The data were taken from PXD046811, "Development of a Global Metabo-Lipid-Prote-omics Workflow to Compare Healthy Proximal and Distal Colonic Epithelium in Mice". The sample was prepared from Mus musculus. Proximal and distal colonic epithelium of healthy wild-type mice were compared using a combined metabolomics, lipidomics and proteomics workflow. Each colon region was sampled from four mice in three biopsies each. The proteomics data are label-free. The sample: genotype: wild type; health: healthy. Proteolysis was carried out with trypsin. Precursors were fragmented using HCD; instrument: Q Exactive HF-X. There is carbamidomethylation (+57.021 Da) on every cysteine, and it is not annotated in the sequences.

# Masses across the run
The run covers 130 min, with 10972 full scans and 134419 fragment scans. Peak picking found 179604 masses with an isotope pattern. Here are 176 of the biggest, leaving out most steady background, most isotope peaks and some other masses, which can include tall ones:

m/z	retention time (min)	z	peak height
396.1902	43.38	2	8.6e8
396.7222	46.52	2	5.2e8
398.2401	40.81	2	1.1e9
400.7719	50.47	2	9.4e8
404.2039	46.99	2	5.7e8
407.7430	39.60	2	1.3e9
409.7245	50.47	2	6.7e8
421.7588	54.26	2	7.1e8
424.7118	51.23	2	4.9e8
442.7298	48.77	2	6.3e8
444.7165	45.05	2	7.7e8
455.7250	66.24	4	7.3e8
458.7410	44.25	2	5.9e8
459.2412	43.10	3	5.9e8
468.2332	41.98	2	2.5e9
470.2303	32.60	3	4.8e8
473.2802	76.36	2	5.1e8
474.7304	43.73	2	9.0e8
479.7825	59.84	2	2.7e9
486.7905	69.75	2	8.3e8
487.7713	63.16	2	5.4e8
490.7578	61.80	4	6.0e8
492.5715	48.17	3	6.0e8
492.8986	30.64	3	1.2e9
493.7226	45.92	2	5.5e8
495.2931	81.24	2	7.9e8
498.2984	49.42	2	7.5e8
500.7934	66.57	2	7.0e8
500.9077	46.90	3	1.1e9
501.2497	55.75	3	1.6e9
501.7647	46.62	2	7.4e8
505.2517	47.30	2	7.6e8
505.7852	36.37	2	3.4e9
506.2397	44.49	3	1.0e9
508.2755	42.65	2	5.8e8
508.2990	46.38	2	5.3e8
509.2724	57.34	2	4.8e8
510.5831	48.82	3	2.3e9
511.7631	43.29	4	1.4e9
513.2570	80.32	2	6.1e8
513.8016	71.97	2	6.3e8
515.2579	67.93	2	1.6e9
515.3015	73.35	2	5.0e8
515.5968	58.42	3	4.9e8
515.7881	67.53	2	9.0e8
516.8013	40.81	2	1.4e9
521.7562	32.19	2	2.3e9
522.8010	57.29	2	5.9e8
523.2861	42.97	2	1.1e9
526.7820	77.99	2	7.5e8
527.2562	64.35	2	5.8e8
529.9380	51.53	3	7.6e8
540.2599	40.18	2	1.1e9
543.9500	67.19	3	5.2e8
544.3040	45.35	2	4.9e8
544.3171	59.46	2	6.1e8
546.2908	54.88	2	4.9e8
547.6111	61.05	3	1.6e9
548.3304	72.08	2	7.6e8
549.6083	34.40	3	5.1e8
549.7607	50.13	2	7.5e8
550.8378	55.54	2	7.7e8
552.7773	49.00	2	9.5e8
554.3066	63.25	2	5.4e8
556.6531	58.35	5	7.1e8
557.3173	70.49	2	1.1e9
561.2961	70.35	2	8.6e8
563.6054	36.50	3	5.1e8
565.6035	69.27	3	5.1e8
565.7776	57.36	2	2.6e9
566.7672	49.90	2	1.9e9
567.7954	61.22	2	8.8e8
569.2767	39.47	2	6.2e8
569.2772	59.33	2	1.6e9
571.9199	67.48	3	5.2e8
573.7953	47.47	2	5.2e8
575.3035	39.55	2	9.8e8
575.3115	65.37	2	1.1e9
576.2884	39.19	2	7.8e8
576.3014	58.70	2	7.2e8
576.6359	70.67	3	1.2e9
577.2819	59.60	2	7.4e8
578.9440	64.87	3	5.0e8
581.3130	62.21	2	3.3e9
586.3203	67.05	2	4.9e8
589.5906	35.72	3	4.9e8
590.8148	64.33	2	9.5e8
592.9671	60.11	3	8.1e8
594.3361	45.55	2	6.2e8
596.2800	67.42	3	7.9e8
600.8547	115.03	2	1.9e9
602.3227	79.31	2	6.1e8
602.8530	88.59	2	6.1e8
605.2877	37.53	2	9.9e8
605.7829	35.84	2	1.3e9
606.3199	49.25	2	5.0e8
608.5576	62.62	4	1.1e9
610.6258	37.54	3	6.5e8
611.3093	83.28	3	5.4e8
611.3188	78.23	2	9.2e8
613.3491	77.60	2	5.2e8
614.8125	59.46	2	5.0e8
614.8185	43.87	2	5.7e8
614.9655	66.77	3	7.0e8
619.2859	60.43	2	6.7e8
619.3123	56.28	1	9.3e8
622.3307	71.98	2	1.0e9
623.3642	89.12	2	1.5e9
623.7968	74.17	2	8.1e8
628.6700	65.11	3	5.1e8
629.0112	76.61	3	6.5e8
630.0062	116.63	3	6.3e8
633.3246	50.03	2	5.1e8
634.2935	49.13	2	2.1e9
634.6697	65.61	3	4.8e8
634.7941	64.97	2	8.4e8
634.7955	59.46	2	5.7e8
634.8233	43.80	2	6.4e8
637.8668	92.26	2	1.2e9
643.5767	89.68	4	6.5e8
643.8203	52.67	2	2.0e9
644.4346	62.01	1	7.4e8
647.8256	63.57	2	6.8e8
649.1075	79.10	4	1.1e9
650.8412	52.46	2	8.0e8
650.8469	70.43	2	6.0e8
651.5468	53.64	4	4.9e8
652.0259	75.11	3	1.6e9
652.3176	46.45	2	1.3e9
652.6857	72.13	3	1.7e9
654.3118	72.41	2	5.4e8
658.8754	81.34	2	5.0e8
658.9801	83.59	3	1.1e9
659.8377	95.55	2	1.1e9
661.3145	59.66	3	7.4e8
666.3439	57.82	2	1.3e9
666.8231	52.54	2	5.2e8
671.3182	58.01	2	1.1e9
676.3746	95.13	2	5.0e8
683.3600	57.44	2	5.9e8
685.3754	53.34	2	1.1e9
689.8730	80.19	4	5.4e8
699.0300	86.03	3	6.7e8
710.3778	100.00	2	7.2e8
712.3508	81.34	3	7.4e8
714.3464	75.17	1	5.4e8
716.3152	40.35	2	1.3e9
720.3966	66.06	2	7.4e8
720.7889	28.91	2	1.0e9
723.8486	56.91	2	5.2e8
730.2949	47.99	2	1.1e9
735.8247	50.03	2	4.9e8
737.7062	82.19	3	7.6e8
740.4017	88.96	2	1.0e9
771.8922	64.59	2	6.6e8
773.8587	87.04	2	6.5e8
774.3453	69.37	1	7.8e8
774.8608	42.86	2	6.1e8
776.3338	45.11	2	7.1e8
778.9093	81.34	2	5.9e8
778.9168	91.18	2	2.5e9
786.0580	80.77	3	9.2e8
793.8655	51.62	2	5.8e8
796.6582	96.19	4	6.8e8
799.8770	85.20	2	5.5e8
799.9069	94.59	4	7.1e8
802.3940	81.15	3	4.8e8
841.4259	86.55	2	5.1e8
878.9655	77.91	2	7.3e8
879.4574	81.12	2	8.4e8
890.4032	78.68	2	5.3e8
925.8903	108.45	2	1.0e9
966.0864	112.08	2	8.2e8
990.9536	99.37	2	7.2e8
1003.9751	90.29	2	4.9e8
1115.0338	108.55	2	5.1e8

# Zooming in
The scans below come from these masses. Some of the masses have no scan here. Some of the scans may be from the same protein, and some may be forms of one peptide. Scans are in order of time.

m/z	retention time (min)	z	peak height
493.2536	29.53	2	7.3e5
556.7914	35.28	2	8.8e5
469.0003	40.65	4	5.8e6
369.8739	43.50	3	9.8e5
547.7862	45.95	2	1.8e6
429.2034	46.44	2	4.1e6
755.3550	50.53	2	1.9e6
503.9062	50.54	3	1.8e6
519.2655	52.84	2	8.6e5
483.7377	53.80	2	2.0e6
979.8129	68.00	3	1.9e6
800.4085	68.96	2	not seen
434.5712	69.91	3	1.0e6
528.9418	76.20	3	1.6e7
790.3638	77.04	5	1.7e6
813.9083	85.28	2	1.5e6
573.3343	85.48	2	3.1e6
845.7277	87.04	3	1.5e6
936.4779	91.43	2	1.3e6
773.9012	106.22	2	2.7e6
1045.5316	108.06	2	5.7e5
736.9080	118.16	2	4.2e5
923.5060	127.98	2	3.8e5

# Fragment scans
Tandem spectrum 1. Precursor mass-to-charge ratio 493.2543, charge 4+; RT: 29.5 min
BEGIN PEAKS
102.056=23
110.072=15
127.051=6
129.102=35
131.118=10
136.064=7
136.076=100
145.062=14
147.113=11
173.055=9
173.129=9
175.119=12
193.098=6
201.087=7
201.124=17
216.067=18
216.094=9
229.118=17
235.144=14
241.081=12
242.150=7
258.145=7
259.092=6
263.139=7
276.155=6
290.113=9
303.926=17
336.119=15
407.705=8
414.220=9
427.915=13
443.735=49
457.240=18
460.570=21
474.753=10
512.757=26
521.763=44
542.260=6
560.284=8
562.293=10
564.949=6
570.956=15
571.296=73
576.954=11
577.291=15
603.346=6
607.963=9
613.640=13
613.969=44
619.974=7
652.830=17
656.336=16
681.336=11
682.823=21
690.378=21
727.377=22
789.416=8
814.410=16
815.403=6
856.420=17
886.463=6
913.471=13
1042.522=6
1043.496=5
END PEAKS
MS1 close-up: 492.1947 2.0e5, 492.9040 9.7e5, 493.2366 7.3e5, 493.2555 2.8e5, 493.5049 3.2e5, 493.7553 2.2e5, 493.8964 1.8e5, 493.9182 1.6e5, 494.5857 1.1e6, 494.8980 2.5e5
Matched peaks: 102.056 -> imm. E, 110.072 -> imm. H, 175.119 -> y1, 242.150 -> b2, 414.220 -> y7^2, 562.293 -> y10-NH3^2, 576.954 -> y15^3, 577.291 -> y15^3 isotope, 603.346 -> y5, 690.378 -> y6, 856.420 -> y15-NH3^2
Suggested sequence: LQEDTDKANKHSSVLER - more likely than not
Source protein: Nucleoprotein TPR (Tpr, F6ZDS4), if the peptide is right
Another precursor seems to contribute: DGYVEVSGKHEEK (3+), giving 147.113 -> y1, 173.055 -> b2, 276.155 -> y2, 336.119 -> b3, 542.260 -> y4, 727.377 -> y6, 814.410 -> y7, 913.471 -> y8, 1042.522 -> y9

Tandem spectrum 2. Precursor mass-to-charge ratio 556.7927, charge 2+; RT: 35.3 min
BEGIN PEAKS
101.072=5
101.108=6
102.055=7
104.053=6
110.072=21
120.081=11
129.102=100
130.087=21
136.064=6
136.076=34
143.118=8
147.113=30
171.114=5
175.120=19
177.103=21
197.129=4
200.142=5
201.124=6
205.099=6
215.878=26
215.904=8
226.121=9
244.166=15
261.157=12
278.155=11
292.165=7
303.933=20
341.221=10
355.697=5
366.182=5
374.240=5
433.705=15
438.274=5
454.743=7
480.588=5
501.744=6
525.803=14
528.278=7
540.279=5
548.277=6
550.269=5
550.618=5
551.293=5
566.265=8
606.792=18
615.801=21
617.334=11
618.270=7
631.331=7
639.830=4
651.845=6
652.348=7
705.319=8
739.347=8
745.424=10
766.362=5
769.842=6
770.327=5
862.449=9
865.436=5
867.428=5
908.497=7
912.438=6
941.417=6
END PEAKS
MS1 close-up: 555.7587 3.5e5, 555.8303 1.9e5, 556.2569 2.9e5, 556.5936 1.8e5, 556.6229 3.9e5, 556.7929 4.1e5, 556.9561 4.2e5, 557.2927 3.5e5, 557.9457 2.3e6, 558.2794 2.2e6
Matched peaks: 101.072 -> imm. Q, 101.108 -> imm. K, 120.081 -> imm. F, 129.102 -> y1-H2O, 130.087 -> y1-NH3, 136.076 -> imm. Y, 147.113 -> y1, 177.103 -> a2, 205.099 -> b2, 261.157 -> y2, 374.240 -> y3, 454.743 -> y7^2, 528.278 -> y8^2, 548.277 -> p-NH3^2, 617.334 -> y5, 739.347 -> b6, 745.424 -> y6, 908.497 -> y7
Suggested sequence: GFYKQDINK - almost certain
Source protein: Mitogen-activated protein kinase 13 (Mapk13, Q9Z1B7)

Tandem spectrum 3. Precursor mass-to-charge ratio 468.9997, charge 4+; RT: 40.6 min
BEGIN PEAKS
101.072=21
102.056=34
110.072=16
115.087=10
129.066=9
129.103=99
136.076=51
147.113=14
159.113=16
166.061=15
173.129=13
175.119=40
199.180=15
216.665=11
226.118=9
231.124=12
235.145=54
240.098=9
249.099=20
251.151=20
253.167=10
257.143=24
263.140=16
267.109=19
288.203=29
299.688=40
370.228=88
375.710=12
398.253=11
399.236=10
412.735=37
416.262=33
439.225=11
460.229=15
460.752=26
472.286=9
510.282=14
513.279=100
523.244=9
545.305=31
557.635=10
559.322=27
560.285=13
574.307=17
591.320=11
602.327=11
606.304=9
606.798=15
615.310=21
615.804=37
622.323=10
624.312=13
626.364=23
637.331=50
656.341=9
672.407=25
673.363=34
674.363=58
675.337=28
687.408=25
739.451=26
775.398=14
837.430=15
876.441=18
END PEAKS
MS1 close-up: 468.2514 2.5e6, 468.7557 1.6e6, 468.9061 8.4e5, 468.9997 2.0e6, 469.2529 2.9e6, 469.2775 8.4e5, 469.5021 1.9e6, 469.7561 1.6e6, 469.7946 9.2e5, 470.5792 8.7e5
Matched peaks: 101.072 -> imm. Q, 102.056 -> imm. E, 175.119 -> y1, 253.167 -> b2-NH3, 257.143 -> b4^2, 288.203 -> y2, 398.253 -> b3, 399.236 -> y3-NH3, 416.262 -> y3, 513.279 -> b4, 545.305 -> y4, 560.285 -> y9^2, 591.320 -> b10-H2O^2, 615.310 -> y10-H2O^2, 615.804 -> y10-NH3^2, 624.312 -> y10^2, 626.364 -> b5, 656.341 -> y5-H2O, 775.398 -> y6, 876.441 -> y7
Suggested sequence: LRQDLQDKTTEEQLR - almost certain
Source protein: Nucleoprotein TPR (Tpr, F6ZDS4)

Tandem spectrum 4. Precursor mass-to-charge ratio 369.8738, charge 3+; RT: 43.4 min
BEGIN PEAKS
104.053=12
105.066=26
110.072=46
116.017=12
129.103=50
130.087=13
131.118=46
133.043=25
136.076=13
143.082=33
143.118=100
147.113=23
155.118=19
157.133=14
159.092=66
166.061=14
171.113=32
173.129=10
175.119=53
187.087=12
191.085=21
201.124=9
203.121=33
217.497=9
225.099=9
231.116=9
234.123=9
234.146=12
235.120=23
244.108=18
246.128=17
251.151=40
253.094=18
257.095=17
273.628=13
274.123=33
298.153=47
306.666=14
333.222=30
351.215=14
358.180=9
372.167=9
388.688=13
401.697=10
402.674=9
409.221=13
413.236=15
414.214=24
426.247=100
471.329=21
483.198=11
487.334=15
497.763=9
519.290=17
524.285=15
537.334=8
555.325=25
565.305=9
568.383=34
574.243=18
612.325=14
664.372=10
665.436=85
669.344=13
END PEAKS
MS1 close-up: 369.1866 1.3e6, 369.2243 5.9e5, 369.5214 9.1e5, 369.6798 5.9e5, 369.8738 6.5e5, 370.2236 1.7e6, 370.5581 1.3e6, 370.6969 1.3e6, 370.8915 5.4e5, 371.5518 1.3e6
Matched peaks: 104.053 -> imm. M, 129.103 -> y1-H2O, 130.087 -> y1-NH3, 147.113 -> y1, 173.129 -> a2, 201.124 -> b2, 497.763 -> y9^2, 565.305 -> y5, 664.372 -> y6
Suggested sequence: LSDKVVTSMK - highly likely
Source protein: Nucleoprotein TPR (Tpr, F6ZDS4)
Another precursor seems to contribute: AGWGPPR (2+), giving 175.119 -> y1, 372.167 -> b4, 426.247 -> y4, 612.325 -> y5, 669.344 -> y6

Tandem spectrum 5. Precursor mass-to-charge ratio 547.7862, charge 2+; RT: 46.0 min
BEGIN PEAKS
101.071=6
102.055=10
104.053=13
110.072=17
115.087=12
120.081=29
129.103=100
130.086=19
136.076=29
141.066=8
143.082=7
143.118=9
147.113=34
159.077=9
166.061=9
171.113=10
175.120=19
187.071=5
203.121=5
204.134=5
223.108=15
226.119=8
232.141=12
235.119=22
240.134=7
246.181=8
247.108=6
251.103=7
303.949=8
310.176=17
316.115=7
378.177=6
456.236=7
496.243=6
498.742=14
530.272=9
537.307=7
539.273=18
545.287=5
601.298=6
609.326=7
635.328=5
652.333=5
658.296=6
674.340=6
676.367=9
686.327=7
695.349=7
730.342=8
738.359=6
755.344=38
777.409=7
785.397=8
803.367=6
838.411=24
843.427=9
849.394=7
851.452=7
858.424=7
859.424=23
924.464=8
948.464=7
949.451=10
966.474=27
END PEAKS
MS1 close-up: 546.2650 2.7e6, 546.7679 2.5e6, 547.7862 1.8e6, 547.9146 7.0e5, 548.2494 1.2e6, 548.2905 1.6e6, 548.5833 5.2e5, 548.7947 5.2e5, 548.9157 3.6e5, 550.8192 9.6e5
Matched peaks: 101.071 -> imm. Q, 129.103 -> y1-H2O, 130.086 -> y1-NH3, 136.076 -> imm. Y, 147.113 -> y1, 240.134 -> b2-NH3, 246.181 -> y2, 537.307 -> y4, 539.273 -> p-NH3^2, 652.333 -> y5, 686.327 -> b5, 838.411 -> y6, 849.394 -> b6, 948.464 -> b7, 949.451 -> y7-NH3, 966.474 -> y7
Suggested sequence: KQWDQYVK - almost certain
Source protein: Phosphatidylcholine transfer protein (Pctp, P53808)

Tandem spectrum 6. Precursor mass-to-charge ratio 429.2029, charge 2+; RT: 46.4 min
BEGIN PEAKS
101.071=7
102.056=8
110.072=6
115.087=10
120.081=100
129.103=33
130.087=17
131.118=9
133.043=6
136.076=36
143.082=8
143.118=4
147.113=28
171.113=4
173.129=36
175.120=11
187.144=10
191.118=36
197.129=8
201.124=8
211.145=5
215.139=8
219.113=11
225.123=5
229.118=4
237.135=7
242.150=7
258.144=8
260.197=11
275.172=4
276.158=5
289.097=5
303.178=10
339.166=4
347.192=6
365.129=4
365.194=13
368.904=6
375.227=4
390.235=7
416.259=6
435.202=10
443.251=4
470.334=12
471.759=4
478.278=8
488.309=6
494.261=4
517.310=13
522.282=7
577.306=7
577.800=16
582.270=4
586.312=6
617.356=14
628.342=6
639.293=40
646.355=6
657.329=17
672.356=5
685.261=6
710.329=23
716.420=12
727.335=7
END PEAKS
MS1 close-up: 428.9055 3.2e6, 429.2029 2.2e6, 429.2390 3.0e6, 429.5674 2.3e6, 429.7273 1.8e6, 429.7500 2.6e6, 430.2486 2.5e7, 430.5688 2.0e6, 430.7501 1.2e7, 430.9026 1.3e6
Matched peaks: 101.071 -> imm. Q, 120.081 -> imm. F, 129.103 -> y1-H2O, 130.087 -> y1-NH3, 133.043 -> imm. C(cam), 147.113 -> y1, 191.118 -> a2, 219.113 -> b2, 258.144 -> y2-NH3, 275.172 -> y2, 365.129 -> int. GFC, 435.202 -> y3, 582.270 -> y4, 639.293 -> y5, 710.329 -> y6
Suggested sequence: FAGFCQK - almost certain
Source protein: N-acetyl-D-glucosamine kinase (Nagk, Q9QZ08)

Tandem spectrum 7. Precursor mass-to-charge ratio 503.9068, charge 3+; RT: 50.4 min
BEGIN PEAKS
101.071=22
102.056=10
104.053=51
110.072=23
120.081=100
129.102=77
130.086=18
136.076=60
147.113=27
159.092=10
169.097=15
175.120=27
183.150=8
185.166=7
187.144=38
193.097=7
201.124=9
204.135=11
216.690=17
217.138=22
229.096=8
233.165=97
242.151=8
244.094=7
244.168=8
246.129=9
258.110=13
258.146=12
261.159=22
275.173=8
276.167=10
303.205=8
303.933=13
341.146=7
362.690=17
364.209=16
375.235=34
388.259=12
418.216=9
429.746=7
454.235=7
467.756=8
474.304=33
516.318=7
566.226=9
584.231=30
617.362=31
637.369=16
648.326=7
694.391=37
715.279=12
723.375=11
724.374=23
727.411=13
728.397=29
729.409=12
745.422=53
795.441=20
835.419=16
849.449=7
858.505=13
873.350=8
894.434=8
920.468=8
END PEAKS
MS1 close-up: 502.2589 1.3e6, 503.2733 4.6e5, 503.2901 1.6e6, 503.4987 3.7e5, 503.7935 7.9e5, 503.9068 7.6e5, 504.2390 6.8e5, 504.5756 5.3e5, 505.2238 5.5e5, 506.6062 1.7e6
Matched peaks: 102.056 -> imm. E, 104.053 -> imm. M, 110.072 -> imm. H, 136.076 -> imm. Y, 175.120 -> y1, 276.167 -> y2, 375.235 -> y3, 474.304 -> y4, 566.226 -> b5-H2O, 584.231 -> b5, 637.369 -> y5, 694.391 -> y6, 715.279 -> b6, 795.441 -> y7, 873.350 -> b8
Suggested sequence: HTDTEMTGYVVTR - almost certain
Source protein: Mitogen-activated protein kinase 13 (Mapk13, Q9Z1B7)
Another precursor seems to contribute: FLQTQLQK (2+), giving 147.113 -> y1, 261.159 -> b2, 275.173 -> y2, 388.259 -> y3, 516.318 -> y4, 617.362 -> y5, 745.422 -> y6, 858.505 -> y7

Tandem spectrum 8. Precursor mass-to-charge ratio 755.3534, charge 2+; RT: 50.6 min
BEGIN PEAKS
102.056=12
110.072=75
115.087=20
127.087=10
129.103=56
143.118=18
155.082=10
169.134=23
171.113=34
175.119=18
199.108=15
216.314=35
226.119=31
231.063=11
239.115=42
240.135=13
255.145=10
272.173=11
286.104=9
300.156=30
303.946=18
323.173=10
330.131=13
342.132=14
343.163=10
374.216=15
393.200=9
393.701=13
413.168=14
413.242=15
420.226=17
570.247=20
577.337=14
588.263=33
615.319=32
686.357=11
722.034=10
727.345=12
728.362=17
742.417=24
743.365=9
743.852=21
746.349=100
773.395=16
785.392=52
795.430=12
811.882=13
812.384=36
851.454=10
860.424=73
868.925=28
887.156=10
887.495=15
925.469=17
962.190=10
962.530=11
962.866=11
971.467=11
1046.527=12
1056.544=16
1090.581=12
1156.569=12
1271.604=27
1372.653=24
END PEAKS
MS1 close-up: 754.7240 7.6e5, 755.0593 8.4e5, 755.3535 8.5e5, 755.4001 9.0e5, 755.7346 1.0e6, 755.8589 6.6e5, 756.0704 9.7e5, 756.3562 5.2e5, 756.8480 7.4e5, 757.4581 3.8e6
Matched peaks: 102.056 -> imm. E, 110.072 -> imm. H, 175.119 -> y1, 239.115 -> b2, 746.349 -> p-H2O^2, 795.430 -> y7, 1156.569 -> y10, 1271.604 -> y11, 1372.653 -> y12
Suggested sequence: HTDTEMTGYVVTR - highly likely
Source protein: Mitogen-activated protein kinase 13 (Mapk13, Q9Z1B7)
Another precursor seems to contribute: VAELILHGQEEEKPAQDQAR (3+), giving 171.113 -> b2, 300.156 -> b3, 374.216 -> y3, 413.242 -> b4, 785.392 -> y7

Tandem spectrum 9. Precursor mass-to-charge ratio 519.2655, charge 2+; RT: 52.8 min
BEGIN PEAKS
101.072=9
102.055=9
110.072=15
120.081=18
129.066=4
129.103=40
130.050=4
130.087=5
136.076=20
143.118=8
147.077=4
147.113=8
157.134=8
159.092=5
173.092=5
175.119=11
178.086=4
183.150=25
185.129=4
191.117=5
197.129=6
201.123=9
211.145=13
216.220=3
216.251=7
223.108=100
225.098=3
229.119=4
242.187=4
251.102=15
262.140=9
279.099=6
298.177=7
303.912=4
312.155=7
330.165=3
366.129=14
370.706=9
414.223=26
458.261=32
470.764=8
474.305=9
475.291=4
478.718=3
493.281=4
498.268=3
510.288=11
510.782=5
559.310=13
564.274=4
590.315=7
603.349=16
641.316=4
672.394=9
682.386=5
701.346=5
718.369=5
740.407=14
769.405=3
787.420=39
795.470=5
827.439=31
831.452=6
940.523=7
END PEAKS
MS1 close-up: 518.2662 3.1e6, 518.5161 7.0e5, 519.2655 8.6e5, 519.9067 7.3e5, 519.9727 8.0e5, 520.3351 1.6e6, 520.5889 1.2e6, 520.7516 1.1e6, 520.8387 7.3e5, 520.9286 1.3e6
Matched peaks: 129.103 -> y1-H2O, 130.087 -> y1-NH3, 136.076 -> imm. Y, 147.113 -> y1, 223.108 -> a2, 251.102 -> b2, 262.140 -> y2, 298.177 -> int. TPV, 312.155 -> int. PVD, 330.165 -> int. DLT, 366.129 -> b3, 458.261 -> y4, 559.310 -> y5, 672.394 -> y6, 769.405 -> y7-H2O, 787.420 -> y7
Suggested sequence: SYDLTPVDK - highly likely
Source protein: Sec1 family domain-containing protein 1 (Scfd1, Q8BRF7)
Another precursor seems to contribute: KKLEVQLQDLQSK (3+), giving 475.291 -> y4, 590.315 -> y5, 718.369 -> y6, 831.452 -> y7

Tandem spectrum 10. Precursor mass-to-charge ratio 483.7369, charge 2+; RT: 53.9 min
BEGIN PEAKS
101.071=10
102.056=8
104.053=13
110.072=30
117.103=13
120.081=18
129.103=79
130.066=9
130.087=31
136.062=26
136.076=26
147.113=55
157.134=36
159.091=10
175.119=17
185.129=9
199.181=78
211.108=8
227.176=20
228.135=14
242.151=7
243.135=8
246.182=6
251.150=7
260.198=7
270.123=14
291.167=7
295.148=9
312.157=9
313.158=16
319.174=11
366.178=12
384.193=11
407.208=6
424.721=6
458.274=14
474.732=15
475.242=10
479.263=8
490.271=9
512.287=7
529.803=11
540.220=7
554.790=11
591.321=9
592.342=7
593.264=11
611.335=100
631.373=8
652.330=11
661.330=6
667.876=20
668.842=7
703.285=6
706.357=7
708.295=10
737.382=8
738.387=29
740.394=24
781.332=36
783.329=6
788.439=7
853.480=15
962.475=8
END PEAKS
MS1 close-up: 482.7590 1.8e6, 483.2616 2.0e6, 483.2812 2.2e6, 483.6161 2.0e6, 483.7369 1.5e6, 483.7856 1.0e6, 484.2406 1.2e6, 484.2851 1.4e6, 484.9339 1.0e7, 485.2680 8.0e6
Compared with scan 5, this peptide measures about 128.10 Da lighter. The peaks in common include that scan's y1, y2 and y5.
Matched peaks: 101.071 -> a1, 129.103 -> y1-H2O, 130.087 -> y1-NH3, 136.076 -> imm. Y, 147.113 -> y1, 159.091 -> imm. W, 246.182 -> y2, 474.732 -> p-H2O^2, 540.220 -> b4-H2O, 652.330 -> y5, 703.285 -> b5-H2O
Suggested sequence: QWDQYVK - highly likely
Source protein: Phosphatidylcholine transfer protein (Pctp, P53808)

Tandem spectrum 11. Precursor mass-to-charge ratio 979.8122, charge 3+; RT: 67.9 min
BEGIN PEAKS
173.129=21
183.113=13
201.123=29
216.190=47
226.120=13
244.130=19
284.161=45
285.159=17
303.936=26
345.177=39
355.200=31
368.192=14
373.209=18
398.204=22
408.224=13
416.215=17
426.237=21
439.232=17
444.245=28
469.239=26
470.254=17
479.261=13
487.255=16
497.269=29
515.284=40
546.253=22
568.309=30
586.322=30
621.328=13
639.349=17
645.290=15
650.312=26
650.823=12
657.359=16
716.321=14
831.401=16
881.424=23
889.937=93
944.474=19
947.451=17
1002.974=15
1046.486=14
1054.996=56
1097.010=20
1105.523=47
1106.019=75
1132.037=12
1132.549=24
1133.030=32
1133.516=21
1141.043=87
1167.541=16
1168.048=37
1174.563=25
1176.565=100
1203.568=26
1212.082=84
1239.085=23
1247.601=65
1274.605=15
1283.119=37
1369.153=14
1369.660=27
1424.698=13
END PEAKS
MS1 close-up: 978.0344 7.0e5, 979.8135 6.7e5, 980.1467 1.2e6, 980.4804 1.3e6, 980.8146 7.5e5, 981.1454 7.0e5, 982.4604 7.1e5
Matched peaks: 173.129 -> a2, 183.113 -> b2-H2O, 201.123 -> b2, 226.120 -> int. TAA-H2O, 244.130 -> int. TAA, 284.161 -> b3-H2O, 285.159 -> int. AAAA, 345.177 -> int. TTAA, 355.200 -> b4-H2O, 373.209 -> b4, 426.237 -> b5-H2O, 444.245 -> b5, 497.269 -> b6-H2O, 515.284 -> b6, 546.253 -> y6, 568.309 -> b7-H2O, 586.322 -> b7, 639.349 -> b8-H2O, 657.359 -> b8, 831.401 -> y8, 881.424 -> y16-NH3^2, 889.937 -> y16^2, 944.474 -> y9, 947.451 -> y17^2, 1002.974 -> y18-NH3^2, 1046.486 -> y19-NH3^2, 1054.996 -> y19^2, 1097.010 -> y20-NH3^2, 1105.523 -> y20^2, 1106.019 -> y20^2 isotope, 1132.037 -> y21-H2O^2, 1132.549 -> y21-H2O^2 isotope, 1141.043 -> y21^2, 1167.541 -> y22-H2O^2, 1168.048 -> y22-NH3^2, 1174.563 -> y11, 1176.565 -> y22^2, 1203.568 -> y23-NH3^2, 1212.082 -> y23^2, 1239.085 -> y24-NH3^2, 1247.601 -> y24^2, 1274.605 -> y25-NH3^2, 1283.119 -> y25^2, 1369.153 -> y27^2, 1369.660 -> y27^2 isotope, 1424.698 -> y13
Suggested sequence: VTTAAAAAATSQDPEQHLTELREPASGTN - almost certain
Source protein: COP9 signalosome complex subunit 7a (Cops7a, Q9CZ04)

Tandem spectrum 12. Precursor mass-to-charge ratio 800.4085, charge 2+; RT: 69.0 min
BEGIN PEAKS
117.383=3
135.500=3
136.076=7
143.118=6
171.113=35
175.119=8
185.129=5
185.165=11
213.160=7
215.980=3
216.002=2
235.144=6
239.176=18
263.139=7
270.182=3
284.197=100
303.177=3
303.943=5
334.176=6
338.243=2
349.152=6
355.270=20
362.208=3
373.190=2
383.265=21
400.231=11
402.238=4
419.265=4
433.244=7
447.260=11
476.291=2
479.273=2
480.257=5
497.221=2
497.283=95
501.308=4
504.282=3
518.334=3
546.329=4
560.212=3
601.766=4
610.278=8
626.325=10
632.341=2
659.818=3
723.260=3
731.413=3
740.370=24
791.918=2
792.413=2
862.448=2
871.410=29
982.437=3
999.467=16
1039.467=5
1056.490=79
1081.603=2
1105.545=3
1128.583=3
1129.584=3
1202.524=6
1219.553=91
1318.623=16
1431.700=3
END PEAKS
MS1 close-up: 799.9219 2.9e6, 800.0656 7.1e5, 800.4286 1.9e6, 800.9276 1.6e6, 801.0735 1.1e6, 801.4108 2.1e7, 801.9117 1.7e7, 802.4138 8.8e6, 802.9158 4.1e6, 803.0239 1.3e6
Matched peaks: -
Suggested sequence: none found

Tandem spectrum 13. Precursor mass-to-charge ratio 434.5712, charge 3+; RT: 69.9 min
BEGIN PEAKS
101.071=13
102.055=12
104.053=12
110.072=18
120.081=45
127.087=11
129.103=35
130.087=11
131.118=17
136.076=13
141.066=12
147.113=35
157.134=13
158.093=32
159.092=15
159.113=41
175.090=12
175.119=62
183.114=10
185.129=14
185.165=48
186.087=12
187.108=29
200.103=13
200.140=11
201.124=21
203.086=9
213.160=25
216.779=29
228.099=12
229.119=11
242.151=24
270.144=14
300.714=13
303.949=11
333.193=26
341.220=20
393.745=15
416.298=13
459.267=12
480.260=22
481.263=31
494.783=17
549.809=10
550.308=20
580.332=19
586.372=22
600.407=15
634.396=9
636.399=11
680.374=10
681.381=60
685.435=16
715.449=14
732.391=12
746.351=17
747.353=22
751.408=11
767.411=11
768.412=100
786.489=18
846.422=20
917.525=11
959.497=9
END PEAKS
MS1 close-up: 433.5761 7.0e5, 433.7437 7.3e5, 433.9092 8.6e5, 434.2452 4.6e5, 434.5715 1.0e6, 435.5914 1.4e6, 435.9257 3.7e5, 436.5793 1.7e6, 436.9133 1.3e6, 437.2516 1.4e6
Matched peaks: 101.071 -> imm. Q, 104.053 -> imm. M, 158.093 -> a2, 175.119 -> y1, 186.087 -> b2, 200.140 -> y3-NH3^2, 300.714 -> y5^2, 393.745 -> y7^2, 416.298 -> y3, 459.267 -> y8^2, 494.783 -> y9^2, 549.809 -> y10-H2O^2, 715.449 -> y6, 786.489 -> y7, 917.525 -> y8
Suggested sequence: NAQAMADALLKR - almost certain
Source protein: Serine hydroxymethyltransferase, mitochondrial (Shmt2, Q9CZN7)

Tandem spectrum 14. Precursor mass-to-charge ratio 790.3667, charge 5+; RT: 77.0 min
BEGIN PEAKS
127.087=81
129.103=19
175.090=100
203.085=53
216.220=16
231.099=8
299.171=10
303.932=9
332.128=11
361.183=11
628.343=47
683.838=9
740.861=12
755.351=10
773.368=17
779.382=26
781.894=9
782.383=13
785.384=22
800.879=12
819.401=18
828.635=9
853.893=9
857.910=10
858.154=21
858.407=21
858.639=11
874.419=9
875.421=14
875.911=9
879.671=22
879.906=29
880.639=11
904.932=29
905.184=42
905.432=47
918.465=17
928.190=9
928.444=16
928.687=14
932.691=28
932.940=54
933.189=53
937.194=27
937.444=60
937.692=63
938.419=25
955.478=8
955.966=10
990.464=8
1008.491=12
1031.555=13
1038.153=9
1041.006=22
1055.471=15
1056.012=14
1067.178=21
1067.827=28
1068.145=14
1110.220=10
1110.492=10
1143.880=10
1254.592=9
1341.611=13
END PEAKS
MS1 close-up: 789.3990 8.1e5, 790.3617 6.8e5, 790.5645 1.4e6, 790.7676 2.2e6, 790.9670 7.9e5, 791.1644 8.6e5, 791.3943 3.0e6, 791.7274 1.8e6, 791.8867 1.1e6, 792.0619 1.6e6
Matched peaks: 129.103 -> y1-H2O, 175.090 -> a2, 203.085 -> b2, 332.128 -> b3, 819.401 -> y14^2, 875.421 -> y15-NH3^2, 990.464 -> y9-H2O, 1008.491 -> y9, 1038.153 -> y27^3, 1041.006 -> y18^2
Suggested sequence: AMETSTQSSGDHQEQHISVQEMQELKDTLSQSETK - about even
Source protein: Nucleoprotein TPR (Tpr, F6ZDS4), if the peptide is right

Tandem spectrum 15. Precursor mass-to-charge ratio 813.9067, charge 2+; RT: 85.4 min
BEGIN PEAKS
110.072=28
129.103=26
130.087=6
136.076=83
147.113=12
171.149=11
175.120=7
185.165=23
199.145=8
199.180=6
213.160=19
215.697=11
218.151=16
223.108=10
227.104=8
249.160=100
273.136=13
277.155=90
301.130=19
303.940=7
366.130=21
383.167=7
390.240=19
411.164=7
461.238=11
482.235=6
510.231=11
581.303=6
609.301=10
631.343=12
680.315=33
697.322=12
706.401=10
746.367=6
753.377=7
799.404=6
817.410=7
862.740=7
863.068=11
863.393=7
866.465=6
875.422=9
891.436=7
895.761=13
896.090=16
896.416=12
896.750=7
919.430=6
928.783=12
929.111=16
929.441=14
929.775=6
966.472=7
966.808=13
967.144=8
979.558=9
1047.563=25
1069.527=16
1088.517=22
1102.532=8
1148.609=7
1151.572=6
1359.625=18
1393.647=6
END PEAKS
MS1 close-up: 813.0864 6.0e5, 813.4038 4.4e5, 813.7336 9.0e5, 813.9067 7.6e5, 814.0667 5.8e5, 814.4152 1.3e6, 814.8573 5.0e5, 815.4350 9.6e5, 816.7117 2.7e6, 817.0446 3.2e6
Relative to scan 9, the neutral mass is about 589.28 Da heavier. Shared peaks include that scan's b3 and y1. Shifted by that mass: that scan's y4 to 1047.563 (y8 here), y5 to 1148.609 (y9 here).
Matched peaks: 129.103 -> y1-H2O, 130.087 -> y1-NH3, 136.076 -> imm. Y, 147.113 -> y1, 223.108 -> a2, 366.130 -> b3, 1047.563 -> y8, 1148.609 -> y9
Suggested sequence: SYDLTPVDKFWQK - highly likely
Source protein: Sec1 family domain-containing protein 1 (Scfd1, Q8BRF7)

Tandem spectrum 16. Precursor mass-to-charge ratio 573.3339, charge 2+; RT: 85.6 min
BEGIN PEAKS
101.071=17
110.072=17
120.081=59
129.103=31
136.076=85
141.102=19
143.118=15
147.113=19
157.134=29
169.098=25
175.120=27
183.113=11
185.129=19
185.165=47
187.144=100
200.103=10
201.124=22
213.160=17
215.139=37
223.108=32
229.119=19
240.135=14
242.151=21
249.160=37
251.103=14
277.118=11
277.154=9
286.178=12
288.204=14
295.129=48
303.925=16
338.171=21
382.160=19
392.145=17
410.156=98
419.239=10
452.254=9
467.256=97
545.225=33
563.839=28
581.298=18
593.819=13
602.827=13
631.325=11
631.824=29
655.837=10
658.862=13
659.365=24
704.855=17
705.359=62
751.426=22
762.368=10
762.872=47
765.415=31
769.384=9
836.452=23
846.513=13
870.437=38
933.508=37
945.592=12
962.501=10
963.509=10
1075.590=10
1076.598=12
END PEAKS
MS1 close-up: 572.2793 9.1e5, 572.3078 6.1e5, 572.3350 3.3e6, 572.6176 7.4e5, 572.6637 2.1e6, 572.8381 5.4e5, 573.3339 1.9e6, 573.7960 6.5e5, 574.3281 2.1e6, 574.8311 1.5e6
Matched peaks: 120.081 -> imm. F, 129.103 -> y1-H2O, 147.113 -> y1, 185.165 -> a2, 213.160 -> b2, 240.135 -> int. PAA, 452.254 -> y4, 467.256 -> y9^2, 581.298 -> y5, 765.415 -> y7, 836.452 -> y8, 933.508 -> y9
Suggested sequence: VIPAALEAFSK - almost certain
Source protein: Haloacid dehalogenase-like hydrolase domain-containing 5 (Hdhd5, Q91WM2)

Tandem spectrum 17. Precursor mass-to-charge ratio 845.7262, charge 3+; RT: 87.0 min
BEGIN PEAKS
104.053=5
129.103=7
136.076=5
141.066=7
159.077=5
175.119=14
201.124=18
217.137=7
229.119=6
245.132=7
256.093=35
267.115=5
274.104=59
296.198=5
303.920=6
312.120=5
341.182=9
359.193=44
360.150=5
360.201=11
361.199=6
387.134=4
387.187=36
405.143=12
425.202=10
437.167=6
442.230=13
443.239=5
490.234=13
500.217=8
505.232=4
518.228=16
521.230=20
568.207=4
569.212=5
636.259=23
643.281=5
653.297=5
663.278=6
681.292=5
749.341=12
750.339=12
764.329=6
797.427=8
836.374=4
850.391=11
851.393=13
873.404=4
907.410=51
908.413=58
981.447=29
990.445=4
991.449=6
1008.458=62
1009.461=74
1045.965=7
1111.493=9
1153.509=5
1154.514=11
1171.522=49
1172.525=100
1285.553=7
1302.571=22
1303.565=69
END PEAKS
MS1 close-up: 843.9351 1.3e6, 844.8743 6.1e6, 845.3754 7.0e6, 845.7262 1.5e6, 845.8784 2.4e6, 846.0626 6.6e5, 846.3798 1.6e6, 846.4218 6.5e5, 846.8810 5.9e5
Matched peaks: 104.053 -> imm. M, 175.119 -> y1, 201.124 -> b2, 296.198 -> b3-H2O, 873.404 -> y8, 981.447 -> y17^2, 1045.965 -> y18^2, 1111.493 -> y19^2, 1172.525 -> b21-NH3^2
Suggested sequence: LSLMEPESEFRDIDNPSAEAER - highly likely
Source protein: Perilipin-1 (Plin1, Q8CGN5)
Another precursor seems to contribute: GTDIMYTGTLDCWR (2+), giving 159.077 -> b2, 274.104 -> b3, 361.199 -> y2, 387.187 -> b4, 518.228 -> b5, 521.230 -> y3, 636.259 -> y4, 681.292 -> b6, 749.341 -> y5, 850.391 -> y6, 907.410 -> y7, 1008.458 -> y8, 1171.522 -> y9, 1302.571 -> y10

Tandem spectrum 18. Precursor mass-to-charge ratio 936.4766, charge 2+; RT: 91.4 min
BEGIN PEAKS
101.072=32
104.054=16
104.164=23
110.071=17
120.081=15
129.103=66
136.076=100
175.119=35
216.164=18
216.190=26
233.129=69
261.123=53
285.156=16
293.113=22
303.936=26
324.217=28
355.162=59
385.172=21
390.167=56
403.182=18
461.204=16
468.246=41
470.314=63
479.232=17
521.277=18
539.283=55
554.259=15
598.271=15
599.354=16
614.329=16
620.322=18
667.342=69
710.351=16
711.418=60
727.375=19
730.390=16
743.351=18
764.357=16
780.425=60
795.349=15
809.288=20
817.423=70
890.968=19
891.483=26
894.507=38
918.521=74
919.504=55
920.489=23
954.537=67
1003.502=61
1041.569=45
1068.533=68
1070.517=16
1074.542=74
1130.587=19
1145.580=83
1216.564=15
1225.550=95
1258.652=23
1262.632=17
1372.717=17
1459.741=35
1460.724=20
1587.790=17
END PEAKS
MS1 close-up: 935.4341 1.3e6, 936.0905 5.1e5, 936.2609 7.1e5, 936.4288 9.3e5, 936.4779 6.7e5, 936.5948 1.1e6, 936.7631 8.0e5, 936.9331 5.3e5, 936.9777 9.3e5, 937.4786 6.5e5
Matched peaks: 101.072 -> imm. Q, 104.054 -> imm. M, 129.103 -> a2, 175.119 -> y1, 285.156 -> b3, 470.314 -> y4, 599.354 -> y5, 710.351 -> b8-NH3, 727.375 -> b8, 730.390 -> y6, 817.423 -> y7, 1003.502 -> y8, 1074.542 -> y9, 1145.580 -> y10, 1258.652 -> y11, 1372.717 -> y12, 1459.741 -> y13, 1587.790 -> y15
Suggested sequence: GVQGASNLAAWSMEPVVR - almost certain
Source protein: Perilipin-1 (Plin1, Q8CGN5)

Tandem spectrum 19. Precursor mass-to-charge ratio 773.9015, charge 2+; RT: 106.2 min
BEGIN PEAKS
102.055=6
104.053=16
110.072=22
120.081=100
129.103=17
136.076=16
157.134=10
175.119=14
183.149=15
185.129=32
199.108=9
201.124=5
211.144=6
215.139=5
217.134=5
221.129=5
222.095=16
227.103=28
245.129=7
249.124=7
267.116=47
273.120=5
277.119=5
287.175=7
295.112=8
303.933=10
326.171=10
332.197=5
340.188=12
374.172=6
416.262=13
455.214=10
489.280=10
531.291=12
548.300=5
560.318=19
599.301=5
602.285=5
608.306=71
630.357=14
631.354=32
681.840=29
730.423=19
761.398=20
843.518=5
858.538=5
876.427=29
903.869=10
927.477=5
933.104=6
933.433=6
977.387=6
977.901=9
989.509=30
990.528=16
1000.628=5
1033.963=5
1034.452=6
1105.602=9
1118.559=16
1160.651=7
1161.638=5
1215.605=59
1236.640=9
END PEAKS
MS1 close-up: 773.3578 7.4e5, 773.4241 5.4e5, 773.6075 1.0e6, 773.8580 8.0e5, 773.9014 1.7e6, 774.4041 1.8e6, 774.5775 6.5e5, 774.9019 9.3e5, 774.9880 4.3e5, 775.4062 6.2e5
Matched peaks: 102.055 -> imm. E, 104.053 -> imm. M, 120.081 -> imm. F, 157.134 -> a2, 175.119 -> y1, 185.129 -> b2, 199.108 -> int. PE-CO, 217.134 -> int. FP-CO, 227.103 -> int. PE, 245.129 -> int. FP, 332.197 -> b3, 340.188 -> int. PEL, 374.172 -> int. FPE, 416.262 -> y3, 455.214 -> int. PELD, 531.291 -> y4, 599.301 -> y10-H2O^2, 608.306 -> y10^2, 630.357 -> y5, 681.840 -> y11^2, 761.398 -> y6, 876.427 -> y7, 989.509 -> y8, 1118.559 -> y9, 1215.605 -> y10
Suggested sequence: LAFPELDMVDLQR - almost certain
Source protein: Haloacid dehalogenase-like hydrolase domain-containing 5 (Hdhd5, Q91WM2)
Another precursor seems to contribute: MYPIDFEKDDDSNFHMDFIVAASNLR (4+), giving 295.112 -> b2, 489.280 -> y4, 560.318 -> y5, 631.354 -> y6, 730.423 -> y7, 1105.602 -> y10, 1236.640 -> y11

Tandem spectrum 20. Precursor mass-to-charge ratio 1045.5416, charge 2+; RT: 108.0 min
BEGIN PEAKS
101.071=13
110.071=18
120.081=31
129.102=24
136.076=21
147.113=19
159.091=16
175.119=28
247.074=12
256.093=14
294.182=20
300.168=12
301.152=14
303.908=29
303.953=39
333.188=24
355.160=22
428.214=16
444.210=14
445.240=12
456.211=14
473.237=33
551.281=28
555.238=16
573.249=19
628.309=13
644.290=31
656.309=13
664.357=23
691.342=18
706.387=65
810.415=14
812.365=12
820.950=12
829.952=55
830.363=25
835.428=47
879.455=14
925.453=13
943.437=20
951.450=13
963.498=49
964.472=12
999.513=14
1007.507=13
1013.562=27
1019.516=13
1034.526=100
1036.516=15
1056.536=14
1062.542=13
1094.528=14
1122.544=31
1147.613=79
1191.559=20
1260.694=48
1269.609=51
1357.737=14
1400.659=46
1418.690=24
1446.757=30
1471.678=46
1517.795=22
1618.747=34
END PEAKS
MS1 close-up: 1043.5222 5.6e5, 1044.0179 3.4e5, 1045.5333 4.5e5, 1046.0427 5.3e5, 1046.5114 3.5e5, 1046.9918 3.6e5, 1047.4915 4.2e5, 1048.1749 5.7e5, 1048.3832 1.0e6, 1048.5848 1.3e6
Matched peaks: 101.071 -> imm. Q, 136.076 -> imm. Y, 159.091 -> imm. W, 175.119 -> y1, 256.093 -> b3-H2O, 300.168 -> int. WL, 333.188 -> y3, 355.160 -> b4-H2O, 444.210 -> b5, 555.238 -> b6-H2O, 573.249 -> b6, 644.290 -> b7, 706.387 -> y6, 812.365 -> b8-H2O, 830.363 -> b8, 835.428 -> y7, 925.453 -> b9-H2O, 943.437 -> b9, 963.498 -> y8, 1034.526 -> y9, 1036.516 -> p-H2O^2, 1056.536 -> b10, 1147.613 -> y10, 1260.694 -> y11, 1446.757 -> y12, 1517.795 -> y13
Suggested sequence: DASVAEAWLIAQEPYLASR - highly likely
Source protein: Spectrin beta chain, erythrocytic (Sptb, P15508)

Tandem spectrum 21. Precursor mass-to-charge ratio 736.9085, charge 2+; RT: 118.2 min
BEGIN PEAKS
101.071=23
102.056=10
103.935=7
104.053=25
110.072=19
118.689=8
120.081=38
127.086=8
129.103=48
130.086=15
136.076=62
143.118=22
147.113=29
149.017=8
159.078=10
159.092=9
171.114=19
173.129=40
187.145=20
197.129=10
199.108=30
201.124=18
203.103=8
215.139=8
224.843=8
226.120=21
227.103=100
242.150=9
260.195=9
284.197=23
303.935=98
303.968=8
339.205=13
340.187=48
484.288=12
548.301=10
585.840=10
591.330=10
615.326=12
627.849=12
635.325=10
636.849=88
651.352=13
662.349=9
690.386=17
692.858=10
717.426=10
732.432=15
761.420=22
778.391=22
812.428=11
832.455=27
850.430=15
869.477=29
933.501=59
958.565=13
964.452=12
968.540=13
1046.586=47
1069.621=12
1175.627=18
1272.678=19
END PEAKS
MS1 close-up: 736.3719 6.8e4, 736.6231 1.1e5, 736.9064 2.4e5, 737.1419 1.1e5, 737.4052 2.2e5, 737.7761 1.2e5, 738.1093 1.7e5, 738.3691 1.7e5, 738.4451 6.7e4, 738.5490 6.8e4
Matched peaks: 102.056 -> imm. E, 104.053 -> imm. M, 129.103 -> y1-H2O, 130.086 -> y1-NH3, 147.113 -> y1, 173.129 -> a2, 201.124 -> b2, 242.150 -> int. AAV, 260.195 -> y2, 340.187 -> int. LPE, 636.849 -> y12^2, 690.386 -> y6, 761.420 -> y7, 832.455 -> y8, 933.501 -> y9, 1046.586 -> y10, 1175.627 -> y11, 1272.678 -> y12
Suggested sequence: SLPEITAAVMEALK - almost certain
Source protein: Probable gluconokinase (Idnk, Q8R0J8)

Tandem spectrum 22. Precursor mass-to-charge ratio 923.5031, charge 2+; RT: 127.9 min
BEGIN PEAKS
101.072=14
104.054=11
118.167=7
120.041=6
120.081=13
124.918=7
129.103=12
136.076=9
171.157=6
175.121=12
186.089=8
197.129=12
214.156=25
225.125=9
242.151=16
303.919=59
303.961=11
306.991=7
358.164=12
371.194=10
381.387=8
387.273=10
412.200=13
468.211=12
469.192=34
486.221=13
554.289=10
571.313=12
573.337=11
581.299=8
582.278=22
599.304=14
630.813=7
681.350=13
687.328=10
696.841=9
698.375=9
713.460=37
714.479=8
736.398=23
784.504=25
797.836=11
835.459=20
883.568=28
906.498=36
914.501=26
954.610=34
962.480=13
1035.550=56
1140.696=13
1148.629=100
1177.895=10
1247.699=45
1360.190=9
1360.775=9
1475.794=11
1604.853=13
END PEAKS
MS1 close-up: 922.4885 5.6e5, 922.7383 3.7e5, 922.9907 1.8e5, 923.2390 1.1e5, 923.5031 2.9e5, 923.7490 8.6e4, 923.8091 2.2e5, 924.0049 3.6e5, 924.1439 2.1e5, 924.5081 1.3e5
Matched peaks: 101.072 -> a1, 136.076 -> imm. Y, 175.121 -> y1, 214.156 -> a2, 225.125 -> b2-NH3, 242.151 -> b2, 358.164 -> int. LED, 371.194 -> b3, 387.273 -> y3, 468.211 -> b4-H2O, 469.192 -> b4-NH3, 486.221 -> b4, 571.313 -> a5, 573.337 -> y5, 581.299 -> b5-H2O, 582.278 -> b5-NH3, 599.304 -> b5, 681.350 -> b6-NH3, 698.375 -> b6, 736.398 -> y6, 835.459 -> y7, 906.498 -> y8, 914.501 -> p-H2O^2, 1035.550 -> y9, 1148.629 -> y10, 1247.699 -> y11, 1360.775 -> y12, 1475.794 -> y13, 1604.853 -> y14
Suggested sequence: QLEDLVIEAVYADVLR - almost certain
Source protein: COP9 signalosome complex subunit 7a (Cops7a, Q9CZ04)

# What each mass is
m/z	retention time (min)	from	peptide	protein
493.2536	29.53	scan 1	LQEDTDKANKHSSVLER (uncertain)	Tpr, if the peptide is right
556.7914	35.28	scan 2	GFYKQDINK	Mapk13
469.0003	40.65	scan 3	LRQDLQDKTTEEQLR	Tpr
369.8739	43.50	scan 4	LSDKVVTSMK	Tpr
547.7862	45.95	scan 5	KQWDQYVK	Pctp
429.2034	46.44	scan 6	FAGFCQK	Nagk
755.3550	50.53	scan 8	HTDTEMTGYVVTR	Mapk13
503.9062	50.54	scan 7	HTDTEMTGYVVTR	Mapk13
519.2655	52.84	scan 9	SYDLTPVDK	Scfd1
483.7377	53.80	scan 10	QWDQYVK	Pctp
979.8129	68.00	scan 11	VTTAAAAAATSQDPEQHLTELREPASGTN	Cops7a
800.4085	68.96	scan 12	unknown	-
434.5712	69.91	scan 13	NAQAMADALLKR	Shmt2
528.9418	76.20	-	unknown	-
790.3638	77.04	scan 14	AMETSTQSSGDHQEQHISVQEMQELKDTLSQSETK (uncertain)	Tpr, if the peptide is right
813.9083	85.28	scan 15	SYDLTPVDKFWQK	Scfd1
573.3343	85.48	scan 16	VIPAALEAFSK	Hdhd5
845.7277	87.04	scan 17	LSLMEPESEFRDIDNPSAEAER	Plin1
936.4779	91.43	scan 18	GVQGASNLAAWSMEPVVR	Plin1
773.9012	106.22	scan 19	LAFPELDMVDLQR	Hdhd5
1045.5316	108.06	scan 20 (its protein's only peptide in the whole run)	DASVAEAWLIAQEPYLASR	Sptb (rests on one peptide)
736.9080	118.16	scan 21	SLPEITAAVMEALK	Idnk
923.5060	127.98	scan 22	QLEDLVIEAVYADVLR	Cops7a

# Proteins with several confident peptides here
- Scans 2, 7 and 8: 2 peptides of Mitogen-activated protein kinase 13 (Mapk13, Q9Z1B7). These scans cover residues 8-16 and 174-186 of its 366 residues.
- Scans 3 and 4: 2 peptides of Nucleoprotein TPR (Tpr, F6ZDS4). These scans cover residues 1240-1249 and 1602-1616 of its 2431 residues. Scans 1 and 14 may belong here too.
- Scans 5 and 10: 2 peptides of Phosphatidylcholine transfer protein (Pctp, P53808). These scans cover residues 79-86 of its 214 residues.
- Scans 9 and 15: 2 peptides of Sec1 family domain-containing protein 1 (Scfd1, Q8BRF7). These scans cover residues 313-325 of its 639 residues.
- Scans 11 and 22: 2 peptides of COP9 signalosome complex subunit 7a (Cops7a, Q9CZ04). These scans cover residues 127-142 and 222-250 of its 275 residues.
- Scans 16 and 19: 2 peptides of Haloacid dehalogenase-like hydrolase domain-containing 5 (Hdhd5, Q91WM2). These scans cover residues 63-73 and 162-174 of its 419 residues.
- Scans 17 and 18: 2 peptides of Perilipin-1 (Plin1, Q8CGN5). These scans cover residues 61-78 and 409-430 of its 517 residues.